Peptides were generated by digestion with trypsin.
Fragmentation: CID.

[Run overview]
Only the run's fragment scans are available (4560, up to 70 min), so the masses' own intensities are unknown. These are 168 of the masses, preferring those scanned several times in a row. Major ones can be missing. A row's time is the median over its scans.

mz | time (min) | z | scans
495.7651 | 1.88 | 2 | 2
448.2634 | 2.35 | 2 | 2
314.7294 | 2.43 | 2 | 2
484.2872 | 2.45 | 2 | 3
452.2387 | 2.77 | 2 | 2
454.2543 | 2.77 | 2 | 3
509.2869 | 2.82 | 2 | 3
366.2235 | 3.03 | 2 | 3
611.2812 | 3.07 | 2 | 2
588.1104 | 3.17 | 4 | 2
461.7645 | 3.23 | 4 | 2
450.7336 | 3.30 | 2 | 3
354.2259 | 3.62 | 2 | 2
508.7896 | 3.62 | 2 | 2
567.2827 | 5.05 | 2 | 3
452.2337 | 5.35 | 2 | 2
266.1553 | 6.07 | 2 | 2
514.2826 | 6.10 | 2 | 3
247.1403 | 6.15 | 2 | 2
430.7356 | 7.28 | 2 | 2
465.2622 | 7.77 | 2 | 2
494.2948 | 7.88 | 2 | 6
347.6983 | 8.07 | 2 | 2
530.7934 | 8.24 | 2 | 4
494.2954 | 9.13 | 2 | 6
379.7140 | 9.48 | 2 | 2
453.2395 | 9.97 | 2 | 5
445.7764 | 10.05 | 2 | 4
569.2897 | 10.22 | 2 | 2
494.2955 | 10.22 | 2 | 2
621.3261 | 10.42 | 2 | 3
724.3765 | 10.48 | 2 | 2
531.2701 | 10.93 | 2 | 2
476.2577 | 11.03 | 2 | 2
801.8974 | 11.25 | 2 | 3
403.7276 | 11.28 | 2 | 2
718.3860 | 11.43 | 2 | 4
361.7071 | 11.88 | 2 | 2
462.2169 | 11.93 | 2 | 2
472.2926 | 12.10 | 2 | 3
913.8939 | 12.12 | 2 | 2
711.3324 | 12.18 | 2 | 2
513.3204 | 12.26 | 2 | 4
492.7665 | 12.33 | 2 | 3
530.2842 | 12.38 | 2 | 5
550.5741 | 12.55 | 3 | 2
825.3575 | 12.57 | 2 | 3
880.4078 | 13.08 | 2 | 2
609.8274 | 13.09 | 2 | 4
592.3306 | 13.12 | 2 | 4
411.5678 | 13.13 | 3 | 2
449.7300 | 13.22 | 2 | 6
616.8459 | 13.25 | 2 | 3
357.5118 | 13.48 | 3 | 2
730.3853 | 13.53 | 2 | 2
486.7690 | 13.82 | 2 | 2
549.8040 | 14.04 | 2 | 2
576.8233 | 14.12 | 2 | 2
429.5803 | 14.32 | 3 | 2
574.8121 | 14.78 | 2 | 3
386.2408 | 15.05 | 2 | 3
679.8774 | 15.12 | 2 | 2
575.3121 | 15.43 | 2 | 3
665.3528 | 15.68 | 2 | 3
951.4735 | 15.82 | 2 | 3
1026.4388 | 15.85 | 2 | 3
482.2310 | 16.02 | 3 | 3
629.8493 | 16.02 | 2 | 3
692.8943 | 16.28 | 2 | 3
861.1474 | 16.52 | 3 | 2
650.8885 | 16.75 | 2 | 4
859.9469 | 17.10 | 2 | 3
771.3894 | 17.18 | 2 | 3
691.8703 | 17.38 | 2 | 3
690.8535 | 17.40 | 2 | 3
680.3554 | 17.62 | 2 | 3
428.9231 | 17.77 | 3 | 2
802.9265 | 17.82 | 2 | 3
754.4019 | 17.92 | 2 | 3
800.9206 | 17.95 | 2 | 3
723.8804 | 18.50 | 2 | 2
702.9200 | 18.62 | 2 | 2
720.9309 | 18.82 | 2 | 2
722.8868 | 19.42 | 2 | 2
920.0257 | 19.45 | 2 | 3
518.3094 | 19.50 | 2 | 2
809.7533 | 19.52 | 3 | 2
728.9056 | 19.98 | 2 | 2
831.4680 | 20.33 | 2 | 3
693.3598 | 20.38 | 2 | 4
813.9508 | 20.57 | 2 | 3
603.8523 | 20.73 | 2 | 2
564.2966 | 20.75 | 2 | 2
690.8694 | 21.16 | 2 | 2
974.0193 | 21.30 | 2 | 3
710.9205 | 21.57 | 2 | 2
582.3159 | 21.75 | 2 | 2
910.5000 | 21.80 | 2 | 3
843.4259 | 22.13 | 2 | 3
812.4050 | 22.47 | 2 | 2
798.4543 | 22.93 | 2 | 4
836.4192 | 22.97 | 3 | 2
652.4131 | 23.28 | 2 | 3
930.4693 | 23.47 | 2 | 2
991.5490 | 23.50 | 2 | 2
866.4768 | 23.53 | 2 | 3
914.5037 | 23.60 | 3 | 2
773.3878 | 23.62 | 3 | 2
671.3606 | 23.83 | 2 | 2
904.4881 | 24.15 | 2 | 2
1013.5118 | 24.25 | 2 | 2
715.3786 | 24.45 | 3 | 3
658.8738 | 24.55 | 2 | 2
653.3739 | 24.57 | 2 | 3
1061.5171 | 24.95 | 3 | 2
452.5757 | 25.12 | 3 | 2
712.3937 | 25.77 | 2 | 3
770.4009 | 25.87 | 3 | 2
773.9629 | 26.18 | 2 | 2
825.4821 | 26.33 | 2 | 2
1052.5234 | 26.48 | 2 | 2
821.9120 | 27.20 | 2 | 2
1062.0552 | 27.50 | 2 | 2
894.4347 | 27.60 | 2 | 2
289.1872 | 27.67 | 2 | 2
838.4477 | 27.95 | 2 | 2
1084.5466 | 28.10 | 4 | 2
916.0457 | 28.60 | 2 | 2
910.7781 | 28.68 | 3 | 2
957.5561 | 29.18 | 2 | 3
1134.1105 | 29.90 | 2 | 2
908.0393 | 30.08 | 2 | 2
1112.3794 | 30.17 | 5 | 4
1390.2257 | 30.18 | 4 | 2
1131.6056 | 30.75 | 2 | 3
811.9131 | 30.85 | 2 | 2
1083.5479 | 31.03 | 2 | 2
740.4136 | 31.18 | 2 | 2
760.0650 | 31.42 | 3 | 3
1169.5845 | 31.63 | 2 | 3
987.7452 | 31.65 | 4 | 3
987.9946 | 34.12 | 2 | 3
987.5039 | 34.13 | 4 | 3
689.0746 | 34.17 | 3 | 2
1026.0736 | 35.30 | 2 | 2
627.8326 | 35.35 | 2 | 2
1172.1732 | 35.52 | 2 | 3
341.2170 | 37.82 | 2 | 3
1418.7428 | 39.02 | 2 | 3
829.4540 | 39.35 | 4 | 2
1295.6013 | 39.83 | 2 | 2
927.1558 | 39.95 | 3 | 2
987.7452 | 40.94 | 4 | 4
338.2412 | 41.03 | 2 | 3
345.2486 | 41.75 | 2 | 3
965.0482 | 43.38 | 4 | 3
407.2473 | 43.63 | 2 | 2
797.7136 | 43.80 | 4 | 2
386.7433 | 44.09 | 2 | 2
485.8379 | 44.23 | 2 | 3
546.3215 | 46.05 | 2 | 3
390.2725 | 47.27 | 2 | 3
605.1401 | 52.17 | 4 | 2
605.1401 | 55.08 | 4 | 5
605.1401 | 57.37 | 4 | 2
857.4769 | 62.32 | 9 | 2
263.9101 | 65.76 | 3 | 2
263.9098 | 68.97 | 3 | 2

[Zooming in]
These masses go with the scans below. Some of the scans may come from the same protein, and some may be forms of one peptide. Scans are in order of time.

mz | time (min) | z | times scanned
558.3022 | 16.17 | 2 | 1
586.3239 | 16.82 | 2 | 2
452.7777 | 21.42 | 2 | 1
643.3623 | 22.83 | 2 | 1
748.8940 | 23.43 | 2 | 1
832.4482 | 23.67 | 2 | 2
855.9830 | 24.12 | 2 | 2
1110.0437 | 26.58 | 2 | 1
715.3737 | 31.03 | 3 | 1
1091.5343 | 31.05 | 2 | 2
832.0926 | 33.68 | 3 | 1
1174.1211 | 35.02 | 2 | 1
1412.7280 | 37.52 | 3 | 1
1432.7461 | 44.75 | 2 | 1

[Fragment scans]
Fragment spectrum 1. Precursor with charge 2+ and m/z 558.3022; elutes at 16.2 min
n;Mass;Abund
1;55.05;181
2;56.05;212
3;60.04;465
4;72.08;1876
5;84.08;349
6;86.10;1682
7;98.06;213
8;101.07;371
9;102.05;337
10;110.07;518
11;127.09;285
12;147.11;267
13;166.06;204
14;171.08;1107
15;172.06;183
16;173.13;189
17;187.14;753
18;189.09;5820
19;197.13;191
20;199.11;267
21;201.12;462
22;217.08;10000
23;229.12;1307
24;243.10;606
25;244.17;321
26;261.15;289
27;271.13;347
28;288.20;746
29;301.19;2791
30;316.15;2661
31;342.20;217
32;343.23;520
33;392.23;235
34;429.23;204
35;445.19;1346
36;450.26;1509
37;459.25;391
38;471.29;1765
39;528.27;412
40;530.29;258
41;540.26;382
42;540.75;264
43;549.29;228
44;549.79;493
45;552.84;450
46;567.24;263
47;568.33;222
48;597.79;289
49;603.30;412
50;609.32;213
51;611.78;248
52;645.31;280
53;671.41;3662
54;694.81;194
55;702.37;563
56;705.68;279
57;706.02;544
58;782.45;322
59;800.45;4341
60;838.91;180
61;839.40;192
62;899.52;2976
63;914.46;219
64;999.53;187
Identified fragments:
* 147.11 = y_1 +K
* 244.17 = y_2 +P
* 301.19 = y_3 +G
* 471.29 = y_5 +GI
* 671.41 = y_7 +IS
* 800.45 = y_8 +E
* 899.52 = y_9 +V
* 450.26 = y_9^2
* 217.08 = b_2 +SE
* 316.15 = b_3 +V
* 445.19 = b_4 +E
* 645.31 = b_6 +IS
* 782.45 = y_8-H2O
* 540.26 = b_5-H2O
* 60.04 = a_1
* 189.09 = a_2
* 549.29 = parent-H2O^2
* 549.79 = parent-NH3^2
* 201.12 = internal-IS
* 229.12 = internal-EV
* 342.20 = internal-VEI
* 429.23 = internal-VEIS
* 72.08 = immonium V
* 84.08 = immonium K-NH3
* 86.10 = immonium L/I
* 102.05 = immonium E
Candidates, best first: {"SEVEISGIGPK": "very strong, 99%"}

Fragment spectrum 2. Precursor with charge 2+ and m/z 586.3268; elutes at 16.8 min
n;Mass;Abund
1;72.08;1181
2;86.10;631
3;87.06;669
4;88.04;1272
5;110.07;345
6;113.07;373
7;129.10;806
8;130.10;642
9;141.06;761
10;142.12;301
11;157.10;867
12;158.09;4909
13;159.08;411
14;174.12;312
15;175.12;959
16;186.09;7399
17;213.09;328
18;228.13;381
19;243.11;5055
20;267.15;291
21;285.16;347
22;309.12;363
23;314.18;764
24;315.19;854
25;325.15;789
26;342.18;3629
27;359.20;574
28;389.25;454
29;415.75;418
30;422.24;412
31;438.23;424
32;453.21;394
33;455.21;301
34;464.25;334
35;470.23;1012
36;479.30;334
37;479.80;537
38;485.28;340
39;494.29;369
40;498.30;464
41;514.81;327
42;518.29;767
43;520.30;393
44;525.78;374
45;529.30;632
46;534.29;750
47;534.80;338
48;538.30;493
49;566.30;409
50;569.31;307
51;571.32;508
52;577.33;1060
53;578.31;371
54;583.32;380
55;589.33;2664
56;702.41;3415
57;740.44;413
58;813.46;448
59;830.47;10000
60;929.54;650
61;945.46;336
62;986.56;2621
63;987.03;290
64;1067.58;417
Identified fragments:
* 175.12 = y_1 +R
* 389.25 = y_3 +TL
* 518.29 = y_4 +E
* 589.33 = y_5 +A
* 702.41 = y_6 +L
* 830.47 = y_7 +Q
* 415.75 = y_7^2
* 929.54 = y_8 +V
* 986.56 = y_9 +G
* 529.30 = y_10^2 +A
* 186.09 = b_2 +NA
* 243.11 = b_3 +G
* 342.18 = b_4 +V
* 470.23 = b_5 +Q
* 583.32 = b_6 +L
* 571.32 = y_5-H2O
* 520.30 = y_10-H2O^2
* 325.15 = b_4-NH3
* 453.21 = b_5-NH3
* 87.06 = a_1
* 158.09 = a_2
* 314.18 = a_4
* 577.33 = parent-H2O^2
* 129.10 = internal-GV-CO
* 157.10 = internal-GV
* 228.13 = internal-VQ
* 285.16 = internal-GVQ
* 72.08 = immonium V
* 86.10 = immonium L/I
Candidates, best first: {"NAGVQLAETLR": "very strong, 99%"}

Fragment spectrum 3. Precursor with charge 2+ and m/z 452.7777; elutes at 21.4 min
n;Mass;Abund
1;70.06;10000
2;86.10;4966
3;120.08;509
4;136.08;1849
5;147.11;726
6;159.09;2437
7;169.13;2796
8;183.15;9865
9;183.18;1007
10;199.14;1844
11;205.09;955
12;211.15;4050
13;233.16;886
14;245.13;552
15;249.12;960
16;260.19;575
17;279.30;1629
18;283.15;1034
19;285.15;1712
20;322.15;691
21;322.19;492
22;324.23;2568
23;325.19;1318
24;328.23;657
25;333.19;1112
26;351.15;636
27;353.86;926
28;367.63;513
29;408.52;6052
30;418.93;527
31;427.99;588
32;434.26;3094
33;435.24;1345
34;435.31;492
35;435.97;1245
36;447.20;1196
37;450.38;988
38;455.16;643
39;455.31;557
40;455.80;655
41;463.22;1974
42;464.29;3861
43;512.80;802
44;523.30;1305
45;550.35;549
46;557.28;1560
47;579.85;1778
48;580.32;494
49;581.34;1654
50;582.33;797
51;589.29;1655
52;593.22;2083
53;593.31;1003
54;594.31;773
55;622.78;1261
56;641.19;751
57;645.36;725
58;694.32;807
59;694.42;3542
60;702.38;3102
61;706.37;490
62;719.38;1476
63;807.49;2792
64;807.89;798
Identified fragments:
* 147.11 = y_1 +K
* 260.19 = y_2 +I
* 581.34 = y_5 +SAY
* 694.42 = y_6 +L
* 807.49 = y_7 +L
* 211.15 = b_2 +PL
* 324.23 = b_3 +L
* 645.36 = b_6 +SAY
* 464.29 = b_5-H2O
* 183.15 = a_2
* 70.06 = immonium P
* 86.10 = immonium L/I
* 136.08 = immonium Y
Candidates, best first: {"PLLSAYIK": "strong, 90%"}

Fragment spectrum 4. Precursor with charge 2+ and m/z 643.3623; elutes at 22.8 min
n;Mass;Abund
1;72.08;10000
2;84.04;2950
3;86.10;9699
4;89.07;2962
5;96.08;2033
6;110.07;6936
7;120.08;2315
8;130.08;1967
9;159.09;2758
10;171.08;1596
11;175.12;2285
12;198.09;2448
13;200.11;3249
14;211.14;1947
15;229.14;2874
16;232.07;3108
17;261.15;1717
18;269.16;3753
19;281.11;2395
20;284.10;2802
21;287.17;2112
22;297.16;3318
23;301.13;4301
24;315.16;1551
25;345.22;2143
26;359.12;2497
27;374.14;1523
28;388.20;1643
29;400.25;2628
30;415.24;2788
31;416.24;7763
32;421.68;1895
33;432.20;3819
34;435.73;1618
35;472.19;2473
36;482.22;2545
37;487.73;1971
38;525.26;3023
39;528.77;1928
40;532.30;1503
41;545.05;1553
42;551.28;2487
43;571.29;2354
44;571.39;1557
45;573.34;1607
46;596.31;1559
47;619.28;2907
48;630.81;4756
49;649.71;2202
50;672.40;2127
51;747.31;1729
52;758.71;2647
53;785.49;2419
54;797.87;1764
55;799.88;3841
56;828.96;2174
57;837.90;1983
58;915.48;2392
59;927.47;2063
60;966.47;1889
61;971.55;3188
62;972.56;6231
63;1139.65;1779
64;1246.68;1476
Identified fragments:
* 175.12 = y_1 +R
* 345.22 = y_3 +GI
* 573.34 = y_5 +EV
* 672.40 = y_6 +V
* 785.49 = y_7 +L
* 971.55 = y_9 +AD
* 315.16 = b_4
* 1139.65 = y_11-H2O
* 198.09 = b_3-H2O
* 297.16 = b_4-H2O
* 287.17 = a_4
* 72.08 = immonium V
* 86.10 = immonium L/I
Candidates, best first: {"AGSVADLVEVGIR": "very strong, 99%"}

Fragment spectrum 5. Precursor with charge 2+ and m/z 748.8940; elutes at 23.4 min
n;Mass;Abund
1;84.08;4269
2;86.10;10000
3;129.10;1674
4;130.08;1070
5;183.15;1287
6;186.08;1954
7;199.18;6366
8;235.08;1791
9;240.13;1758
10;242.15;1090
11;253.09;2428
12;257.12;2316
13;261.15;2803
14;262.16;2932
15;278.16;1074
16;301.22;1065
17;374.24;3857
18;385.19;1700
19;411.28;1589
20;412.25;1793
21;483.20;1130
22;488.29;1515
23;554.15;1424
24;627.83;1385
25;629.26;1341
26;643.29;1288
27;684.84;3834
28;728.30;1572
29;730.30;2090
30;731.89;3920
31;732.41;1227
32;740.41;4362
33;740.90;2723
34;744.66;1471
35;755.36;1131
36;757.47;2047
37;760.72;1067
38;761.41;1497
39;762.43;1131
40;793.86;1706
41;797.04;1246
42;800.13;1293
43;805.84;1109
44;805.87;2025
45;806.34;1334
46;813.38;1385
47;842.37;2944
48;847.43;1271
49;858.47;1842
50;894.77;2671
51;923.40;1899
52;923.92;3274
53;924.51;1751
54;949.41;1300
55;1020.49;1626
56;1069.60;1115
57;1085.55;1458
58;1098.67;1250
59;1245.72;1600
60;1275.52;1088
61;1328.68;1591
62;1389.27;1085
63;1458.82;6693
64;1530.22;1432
Identified fragments: no assignments
Candidates, best first: no peptide assigned

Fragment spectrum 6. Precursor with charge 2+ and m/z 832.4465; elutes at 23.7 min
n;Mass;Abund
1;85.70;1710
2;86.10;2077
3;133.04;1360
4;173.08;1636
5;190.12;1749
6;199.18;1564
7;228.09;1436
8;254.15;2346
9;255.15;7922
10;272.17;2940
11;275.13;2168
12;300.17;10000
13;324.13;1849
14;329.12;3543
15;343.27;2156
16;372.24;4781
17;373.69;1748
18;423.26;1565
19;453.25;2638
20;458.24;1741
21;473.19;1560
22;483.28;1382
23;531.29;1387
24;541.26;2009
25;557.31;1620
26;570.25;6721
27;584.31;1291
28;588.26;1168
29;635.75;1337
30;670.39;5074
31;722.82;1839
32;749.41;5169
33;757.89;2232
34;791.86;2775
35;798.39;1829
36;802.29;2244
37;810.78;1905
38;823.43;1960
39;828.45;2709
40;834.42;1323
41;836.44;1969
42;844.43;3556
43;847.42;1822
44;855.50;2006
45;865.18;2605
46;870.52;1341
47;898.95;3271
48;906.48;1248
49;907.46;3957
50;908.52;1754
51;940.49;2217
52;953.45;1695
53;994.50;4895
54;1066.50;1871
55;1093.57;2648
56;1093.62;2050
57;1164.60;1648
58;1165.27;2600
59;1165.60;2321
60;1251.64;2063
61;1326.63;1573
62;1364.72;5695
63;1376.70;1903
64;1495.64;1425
Identified fragments:
* 749.41 = y_7
* 836.44 = y_8 +S
* 907.46 = y_9 +A
* 994.50 = y_10 +S
* 1093.57 = y_11 +V
* 1164.60 = y_12 +A
* 1251.64 = y_13 +S
* 1364.72 = y_14 +L
* 300.17 = b_2 +WL
* 670.39 = b_6
* 828.45 = b_8 +SA
* 272.17 = a_2
* 823.43 = parent-H2O^2
* 86.10 = immonium L/I
* 1165.60 = y_12 iso1
Candidates, best first: {"WLLSAVSASGTTETLK": "very strong, 99%"}

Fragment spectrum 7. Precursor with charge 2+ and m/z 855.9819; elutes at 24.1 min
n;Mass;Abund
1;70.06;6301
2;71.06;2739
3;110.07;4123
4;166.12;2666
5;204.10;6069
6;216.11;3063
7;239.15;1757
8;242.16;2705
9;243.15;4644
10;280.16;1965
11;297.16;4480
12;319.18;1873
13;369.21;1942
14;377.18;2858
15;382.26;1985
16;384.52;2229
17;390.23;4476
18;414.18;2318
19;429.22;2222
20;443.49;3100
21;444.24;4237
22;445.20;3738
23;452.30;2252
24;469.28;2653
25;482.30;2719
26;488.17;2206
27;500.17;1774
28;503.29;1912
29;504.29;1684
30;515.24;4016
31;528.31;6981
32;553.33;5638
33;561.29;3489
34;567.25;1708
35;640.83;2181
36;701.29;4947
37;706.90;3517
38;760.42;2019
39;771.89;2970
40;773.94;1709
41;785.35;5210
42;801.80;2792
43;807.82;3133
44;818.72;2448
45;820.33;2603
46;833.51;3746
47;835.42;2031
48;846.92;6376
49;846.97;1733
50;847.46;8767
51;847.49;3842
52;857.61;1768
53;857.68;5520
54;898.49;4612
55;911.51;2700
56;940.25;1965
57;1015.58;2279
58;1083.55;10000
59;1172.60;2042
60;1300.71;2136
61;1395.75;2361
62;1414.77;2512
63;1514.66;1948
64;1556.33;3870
Identified fragments: no assignments
Candidates, best first: unassigned

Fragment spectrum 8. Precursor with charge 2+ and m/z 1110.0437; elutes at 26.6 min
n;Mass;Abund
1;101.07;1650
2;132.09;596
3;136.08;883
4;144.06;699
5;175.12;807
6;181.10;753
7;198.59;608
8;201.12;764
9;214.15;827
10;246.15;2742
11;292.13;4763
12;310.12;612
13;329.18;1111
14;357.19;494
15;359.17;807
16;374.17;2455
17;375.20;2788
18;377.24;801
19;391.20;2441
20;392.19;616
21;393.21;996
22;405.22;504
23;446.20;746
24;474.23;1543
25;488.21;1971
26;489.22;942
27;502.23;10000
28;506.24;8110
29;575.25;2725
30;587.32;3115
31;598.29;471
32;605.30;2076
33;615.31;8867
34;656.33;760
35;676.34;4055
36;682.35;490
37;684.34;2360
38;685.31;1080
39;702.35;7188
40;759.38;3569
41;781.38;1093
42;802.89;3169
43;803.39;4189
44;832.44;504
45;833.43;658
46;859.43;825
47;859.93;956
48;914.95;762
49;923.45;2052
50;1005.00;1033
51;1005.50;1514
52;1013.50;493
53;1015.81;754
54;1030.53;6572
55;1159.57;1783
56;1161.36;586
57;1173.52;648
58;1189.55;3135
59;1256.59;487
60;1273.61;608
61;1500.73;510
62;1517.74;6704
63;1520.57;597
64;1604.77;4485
Identified fragments:
* 175.12 = y_1 +R
* 246.15 = y_2 +A
* 375.20 = y_3 +E
* 506.24 = y_4 +M
* 605.30 = y_5 +V
* 676.34 = y_6 +A
* 832.44 = y_8 +GV
* 1030.53 = y_10 +PT
* 1159.57 = y_11 +E
* 1273.61 = y_12 +N
* 1517.74 = y_14 +PF
* 759.38 = y_14^2
* 1604.77 = y_15 +S
* 802.89 = y_15^2
* 859.43 = y_16^2 +I
* 923.45 = y_17^2 +Q
* 1005.00 = y_18^2 +Y
* 374.17 = b_3 +[Gln->pyro-Glu]-QVY
* 502.23 = b_4 +Q
* 615.31 = b_5 +I
* 702.35 = b_6 +S
* 1189.55 = b_10
* 357.19 = y_3-H2O
* 489.22 = y_4-NH3
* 1013.50 = y_10-NH3
* 1256.59 = y_12-NH3
* 1500.73 = y_14-NH3
* 914.95 = y_17-NH3^2
* 598.29 = b_5-NH3
* 684.34 = b_6-H2O
* 685.31 = b_6-NH3
* 781.38 = b_7-H2O
* 474.23 = a_4
* 587.32 = a_5
* 201.12 = internal-IS
* 292.13 = internal-YQ
* 329.18 = internal-QIS
* 391.20 = internal-VYQ
* 405.22 = internal-YQI
* 446.20 = internal-SPFN
* 488.21 = internal-PFNE
* 101.07 = immonium Q
* 136.08 = immonium Y
* 803.39 = y_15^2 iso1
* 859.93 = y_16^2 iso1
* 1005.50 = y_18^2 iso1
Candidates, best first: {"[Gln->pyro-Glu]-QVYQISPFNEPTGVAVMEAR": "very strong, 99%"}

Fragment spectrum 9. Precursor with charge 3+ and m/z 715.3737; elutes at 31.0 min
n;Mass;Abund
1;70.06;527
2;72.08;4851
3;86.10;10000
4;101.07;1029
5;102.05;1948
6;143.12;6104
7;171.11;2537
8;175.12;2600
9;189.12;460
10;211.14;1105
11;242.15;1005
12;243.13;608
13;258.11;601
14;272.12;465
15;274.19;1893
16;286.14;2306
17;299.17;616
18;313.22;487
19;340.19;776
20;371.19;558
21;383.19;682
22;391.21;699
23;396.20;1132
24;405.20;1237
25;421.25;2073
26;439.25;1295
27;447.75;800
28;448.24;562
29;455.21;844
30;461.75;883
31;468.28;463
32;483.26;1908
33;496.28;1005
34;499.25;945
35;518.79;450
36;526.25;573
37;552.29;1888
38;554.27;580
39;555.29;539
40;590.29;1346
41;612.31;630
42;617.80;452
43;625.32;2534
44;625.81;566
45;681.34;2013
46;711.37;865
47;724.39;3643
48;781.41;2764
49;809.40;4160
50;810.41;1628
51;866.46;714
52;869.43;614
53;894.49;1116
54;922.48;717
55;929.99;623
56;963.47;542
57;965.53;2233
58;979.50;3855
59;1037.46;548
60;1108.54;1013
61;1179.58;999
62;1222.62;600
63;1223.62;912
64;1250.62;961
Identified fragments:
* 175.12 = y_1 +R
* 274.19 = y_2 +V
* 421.25 = y_3 +F
* 552.29 = y_4 +M
* 681.34 = y_5 +E
* 809.40 = y_6 +Q
* 405.20 = y_6^2
* 922.48 = y_7 +L
* 461.75 = y_7^2
* 979.50 = y_8 +G
* 1108.54 = y_9 +E
* 1179.58 = y_10 +A
* 590.29 = y_10^2
* 1250.62 = y_11 +A
* 625.81 = y_11^2
* 929.99 = y_17^2
* 171.11 = b_2 +VA
* 286.14 = b_3 +D
* 383.19 = b_4 +P
* 496.28 = b_5 +I
* 625.32 = b_6 +E
* 724.39 = b_7 +V
* 781.41 = b_8 +G
* 894.49 = b_9 +I
* 965.53 = b_10 +A
* 1222.62 = b_13 +AEG
* 396.20 = y_6-H2O^2
* 143.12 = a_2
* 468.28 = a_5
* 211.14 = internal-PI
* 242.15 = internal-LQ
* 243.13 = internal-IE
* 258.11 = internal-QE
* 272.12 = internal-AAE
* 299.17 = internal-GLQ
* 340.19 = internal-PIE
* 439.25 = internal-PIEV
* 455.21 = internal-DPIE
* 70.06 = immonium P
* 72.08 = immonium V
* 86.10 = immonium L/I
* 101.07 = immonium Q
* 102.05 = immonium E
Candidates, best first: {"VADPIEVGIAAEGLQEMFVR": "very strong, 99%"}

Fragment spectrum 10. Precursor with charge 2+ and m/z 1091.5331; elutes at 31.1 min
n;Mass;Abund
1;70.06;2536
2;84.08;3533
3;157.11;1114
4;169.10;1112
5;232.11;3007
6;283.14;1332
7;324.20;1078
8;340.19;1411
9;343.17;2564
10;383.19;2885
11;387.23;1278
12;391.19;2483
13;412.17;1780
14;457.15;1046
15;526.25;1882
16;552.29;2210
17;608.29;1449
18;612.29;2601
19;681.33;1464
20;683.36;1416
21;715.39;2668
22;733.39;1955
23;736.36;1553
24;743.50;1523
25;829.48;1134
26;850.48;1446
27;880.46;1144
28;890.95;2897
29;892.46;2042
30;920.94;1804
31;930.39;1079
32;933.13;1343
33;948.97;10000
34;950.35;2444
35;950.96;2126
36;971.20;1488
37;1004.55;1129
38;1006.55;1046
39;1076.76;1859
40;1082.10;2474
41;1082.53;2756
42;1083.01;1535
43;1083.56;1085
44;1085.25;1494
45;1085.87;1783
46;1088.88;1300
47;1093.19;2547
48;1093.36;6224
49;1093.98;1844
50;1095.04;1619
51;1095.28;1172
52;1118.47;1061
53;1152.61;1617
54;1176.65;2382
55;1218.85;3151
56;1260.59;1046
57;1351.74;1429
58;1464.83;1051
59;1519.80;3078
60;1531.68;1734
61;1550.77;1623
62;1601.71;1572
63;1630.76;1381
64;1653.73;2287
Identified fragments:
* 552.29 = y_4
* 681.33 = y_5 +E
* 1519.80 = y_14
* 948.97 = y_17^2 +PIE[Cation:K]
* 383.19 = b_4
* 1260.59 = b_13
* 1630.76 = b_16 +LQE
* 157.11 = y_1-H2O
* 1082.53 = parent-H2O^2
* 1083.01 = parent-NH3^2
* 70.06 = immonium P
Candidates, best first: {"VADPIEVGIAAEGLQEMFVR and a potassium ion in place of a proton (+37.956 Da), position not fixed by the fragments": "weak, 40%", "something else": "weak, 60%"}

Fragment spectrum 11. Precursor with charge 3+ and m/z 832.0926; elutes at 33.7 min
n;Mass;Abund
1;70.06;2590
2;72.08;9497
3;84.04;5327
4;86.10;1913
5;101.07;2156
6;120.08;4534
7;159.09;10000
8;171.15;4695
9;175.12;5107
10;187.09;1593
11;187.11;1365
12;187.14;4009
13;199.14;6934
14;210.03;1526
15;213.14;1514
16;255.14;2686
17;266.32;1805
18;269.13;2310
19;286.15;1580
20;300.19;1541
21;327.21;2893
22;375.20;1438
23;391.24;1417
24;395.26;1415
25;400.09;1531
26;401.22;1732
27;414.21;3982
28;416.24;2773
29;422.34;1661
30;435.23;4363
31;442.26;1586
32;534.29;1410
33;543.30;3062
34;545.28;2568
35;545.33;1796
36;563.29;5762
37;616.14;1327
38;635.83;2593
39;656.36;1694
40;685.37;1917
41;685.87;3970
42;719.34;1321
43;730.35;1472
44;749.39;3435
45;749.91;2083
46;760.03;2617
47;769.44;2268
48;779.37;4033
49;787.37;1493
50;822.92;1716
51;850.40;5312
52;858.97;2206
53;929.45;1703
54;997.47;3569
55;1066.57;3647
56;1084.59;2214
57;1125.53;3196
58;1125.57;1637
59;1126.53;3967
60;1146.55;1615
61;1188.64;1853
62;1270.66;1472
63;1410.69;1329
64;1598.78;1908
Identified fragments:
* 175.12 = y_1 +R
* 435.23 = y_3 +PY
* 563.29 = y_4 +Q
* 779.37 = y_6 +SE
* 850.40 = y_7 +A
* 997.47 = y_8 +F
* 1125.53 = y_9 +Q
* 1410.69 = y_11 +WV
* 199.14 = b_2 +VV
* 300.19 = b_3 +T
* 656.36 = b_6 +LDQ
* 769.44 = b_7 +I
* 1084.59 = b_10 +ESV
* 1270.66 = b_11 +W
* 395.26 = b_4-H2O
* 1066.57 = b_10-H2O
* 171.15 = a_2
* 187.11 = internal-SV
* 286.15 = internal-VW
* 375.20 = internal-VQF
* 414.21 = internal-WVQ
* 70.06 = immonium P
* 72.08 = immonium V
* 84.04 = immonium E-H2O
* 86.10 = immonium L/I
* 101.07 = immonium Q
* 120.08 = immonium F
* 159.09 = immonium W
* 1126.53 = y_9 iso1
Candidates, best first: {"VVTLDQIESVWVQFASEQPYR": "very strong, 99%"}

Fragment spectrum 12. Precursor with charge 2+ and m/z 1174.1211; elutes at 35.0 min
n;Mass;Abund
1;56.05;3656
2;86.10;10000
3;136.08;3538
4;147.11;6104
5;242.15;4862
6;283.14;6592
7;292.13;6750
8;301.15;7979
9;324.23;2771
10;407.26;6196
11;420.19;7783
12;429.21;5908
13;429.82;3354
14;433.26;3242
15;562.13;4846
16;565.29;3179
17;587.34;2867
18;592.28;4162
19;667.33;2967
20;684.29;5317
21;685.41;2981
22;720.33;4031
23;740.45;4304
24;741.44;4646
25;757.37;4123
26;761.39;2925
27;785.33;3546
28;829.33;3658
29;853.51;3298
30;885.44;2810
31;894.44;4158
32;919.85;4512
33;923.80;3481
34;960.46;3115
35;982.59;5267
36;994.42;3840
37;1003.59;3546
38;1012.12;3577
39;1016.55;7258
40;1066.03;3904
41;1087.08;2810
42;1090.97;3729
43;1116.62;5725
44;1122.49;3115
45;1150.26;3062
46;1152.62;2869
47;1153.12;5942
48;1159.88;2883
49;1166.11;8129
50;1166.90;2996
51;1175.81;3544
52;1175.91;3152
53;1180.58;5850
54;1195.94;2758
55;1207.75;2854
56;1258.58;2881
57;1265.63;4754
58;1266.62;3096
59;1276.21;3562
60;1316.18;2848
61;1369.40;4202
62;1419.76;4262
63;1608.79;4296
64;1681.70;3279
Identified fragments:
* 147.11 = y_1 +K
* 407.26 = y_3 +LF
* 740.45 = y_6 +PVH
* 853.51 = y_7 +L
* 1207.75 = y_10 +LLQ
* 301.15 = b_3 +[Carbamyl]-GSL
* 429.21 = b_4 +Q
* 592.28 = b_5 +Y
* 720.33 = b_6 +Q
* 283.14 = b_3-H2O
* 994.42 = b_9-NH3
* 1122.49 = b_10-H2O
* 292.13 = internal-FGS
* 420.19 = internal-QYQ
* 86.10 = immonium L/I
* 136.08 = immonium Y
Candidates, best first: {"[Carbamyl]-GSLQYQFGSELLQLPVHLFK": "weak, 40%", "something else": "weak, 60%"}

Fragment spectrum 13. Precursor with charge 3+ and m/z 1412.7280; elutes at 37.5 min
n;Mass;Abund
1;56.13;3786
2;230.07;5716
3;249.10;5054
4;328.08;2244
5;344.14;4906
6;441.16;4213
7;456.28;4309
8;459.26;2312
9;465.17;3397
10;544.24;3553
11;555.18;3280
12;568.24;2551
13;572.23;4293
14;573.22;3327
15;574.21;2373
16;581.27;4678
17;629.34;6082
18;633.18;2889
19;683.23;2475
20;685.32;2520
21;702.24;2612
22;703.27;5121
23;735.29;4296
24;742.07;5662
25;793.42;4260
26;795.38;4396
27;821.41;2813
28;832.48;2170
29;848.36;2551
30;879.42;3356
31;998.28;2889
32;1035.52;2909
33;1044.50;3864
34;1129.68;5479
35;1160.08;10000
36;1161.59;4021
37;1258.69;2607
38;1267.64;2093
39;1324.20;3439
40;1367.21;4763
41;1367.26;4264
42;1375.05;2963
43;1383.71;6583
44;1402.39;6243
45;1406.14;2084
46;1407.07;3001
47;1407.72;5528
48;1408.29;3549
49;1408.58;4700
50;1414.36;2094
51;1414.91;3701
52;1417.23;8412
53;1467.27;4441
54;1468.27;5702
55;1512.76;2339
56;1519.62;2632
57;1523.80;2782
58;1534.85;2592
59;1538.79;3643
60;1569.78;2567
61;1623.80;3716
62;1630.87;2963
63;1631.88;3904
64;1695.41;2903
Identified fragments:
* 581.27 = y_5
* 1161.59 = y_11
* 1512.76 = y_14 +HTL
* 821.41 = y_15^2 +E
* 1160.08 = y_21^2
* 1367.21 = y_25^2
* 1467.27 = y_27^2 +TV
* 1523.80 = y_28^2 +L
* 1630.87 = y_30^2 +TL
* 230.07 = b_2 +ND
* 572.23 = b_5 +DLN
* 735.29 = b_6 +Y
* 848.36 = b_7 +I
* 1623.80 = y_15-H2O
* 1407.72 = y_26-H2O^2
* 328.08 = b_3-NH3
* 441.16 = b_4-NH3
* 1407.07 = parent-NH3^3
* 456.28 = internal-IQTL
Candidates, best first: {"NDDLNYIQTLLTVSLTLHLLQADEHTLPIAADLMTSSR": "strong, 90%"}

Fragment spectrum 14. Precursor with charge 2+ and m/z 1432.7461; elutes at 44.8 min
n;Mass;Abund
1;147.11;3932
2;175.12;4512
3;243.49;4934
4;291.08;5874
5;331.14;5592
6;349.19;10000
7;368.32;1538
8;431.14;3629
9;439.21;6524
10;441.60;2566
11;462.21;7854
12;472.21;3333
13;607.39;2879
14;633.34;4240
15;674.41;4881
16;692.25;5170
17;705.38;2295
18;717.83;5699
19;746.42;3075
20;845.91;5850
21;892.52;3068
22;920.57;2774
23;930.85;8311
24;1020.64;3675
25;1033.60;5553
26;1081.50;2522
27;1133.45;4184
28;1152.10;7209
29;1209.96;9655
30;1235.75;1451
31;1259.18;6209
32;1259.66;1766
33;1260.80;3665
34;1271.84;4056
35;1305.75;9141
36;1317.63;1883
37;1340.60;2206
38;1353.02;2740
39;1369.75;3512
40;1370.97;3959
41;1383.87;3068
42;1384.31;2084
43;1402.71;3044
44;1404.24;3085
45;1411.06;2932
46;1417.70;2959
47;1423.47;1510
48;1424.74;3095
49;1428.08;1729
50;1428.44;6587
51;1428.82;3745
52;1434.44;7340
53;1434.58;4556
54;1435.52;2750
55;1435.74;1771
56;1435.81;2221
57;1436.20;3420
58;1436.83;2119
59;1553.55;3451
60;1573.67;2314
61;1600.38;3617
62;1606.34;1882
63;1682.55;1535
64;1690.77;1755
Identified fragments: no assignments
Candidates, best first: unknown

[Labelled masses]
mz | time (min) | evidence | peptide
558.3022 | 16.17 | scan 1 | SEVEISGIGPK
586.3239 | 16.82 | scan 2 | NAGVQLAETLR
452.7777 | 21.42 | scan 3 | PLLSAYIK
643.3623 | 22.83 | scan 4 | AGSVADLVEVGIR
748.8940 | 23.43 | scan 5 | no label
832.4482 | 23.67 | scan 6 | WLLSAVSASGTTETLK
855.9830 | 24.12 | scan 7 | no label
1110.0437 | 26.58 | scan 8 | [Gln->pyro-Glu]-QVYQISPFNEPTGVAVMEAR
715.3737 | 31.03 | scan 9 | VADPIEVGIAAEGLQEMFVR
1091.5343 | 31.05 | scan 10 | VADPIEVGIAAEGLQEMFVR with a potassium ion in place of a proton (+37.956 Da) (unlocalised) (only a guess)
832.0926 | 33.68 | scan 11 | VVTLDQIESVWVQFASEQPYR
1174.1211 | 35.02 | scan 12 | [Carbamyl]-GSLQYQFGSELLQLPVHLFK (only a guess)
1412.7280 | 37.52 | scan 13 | NDDLNYIQTLLTVSLTLHLLQADEHTLPIAADLMTSSR
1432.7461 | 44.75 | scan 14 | no label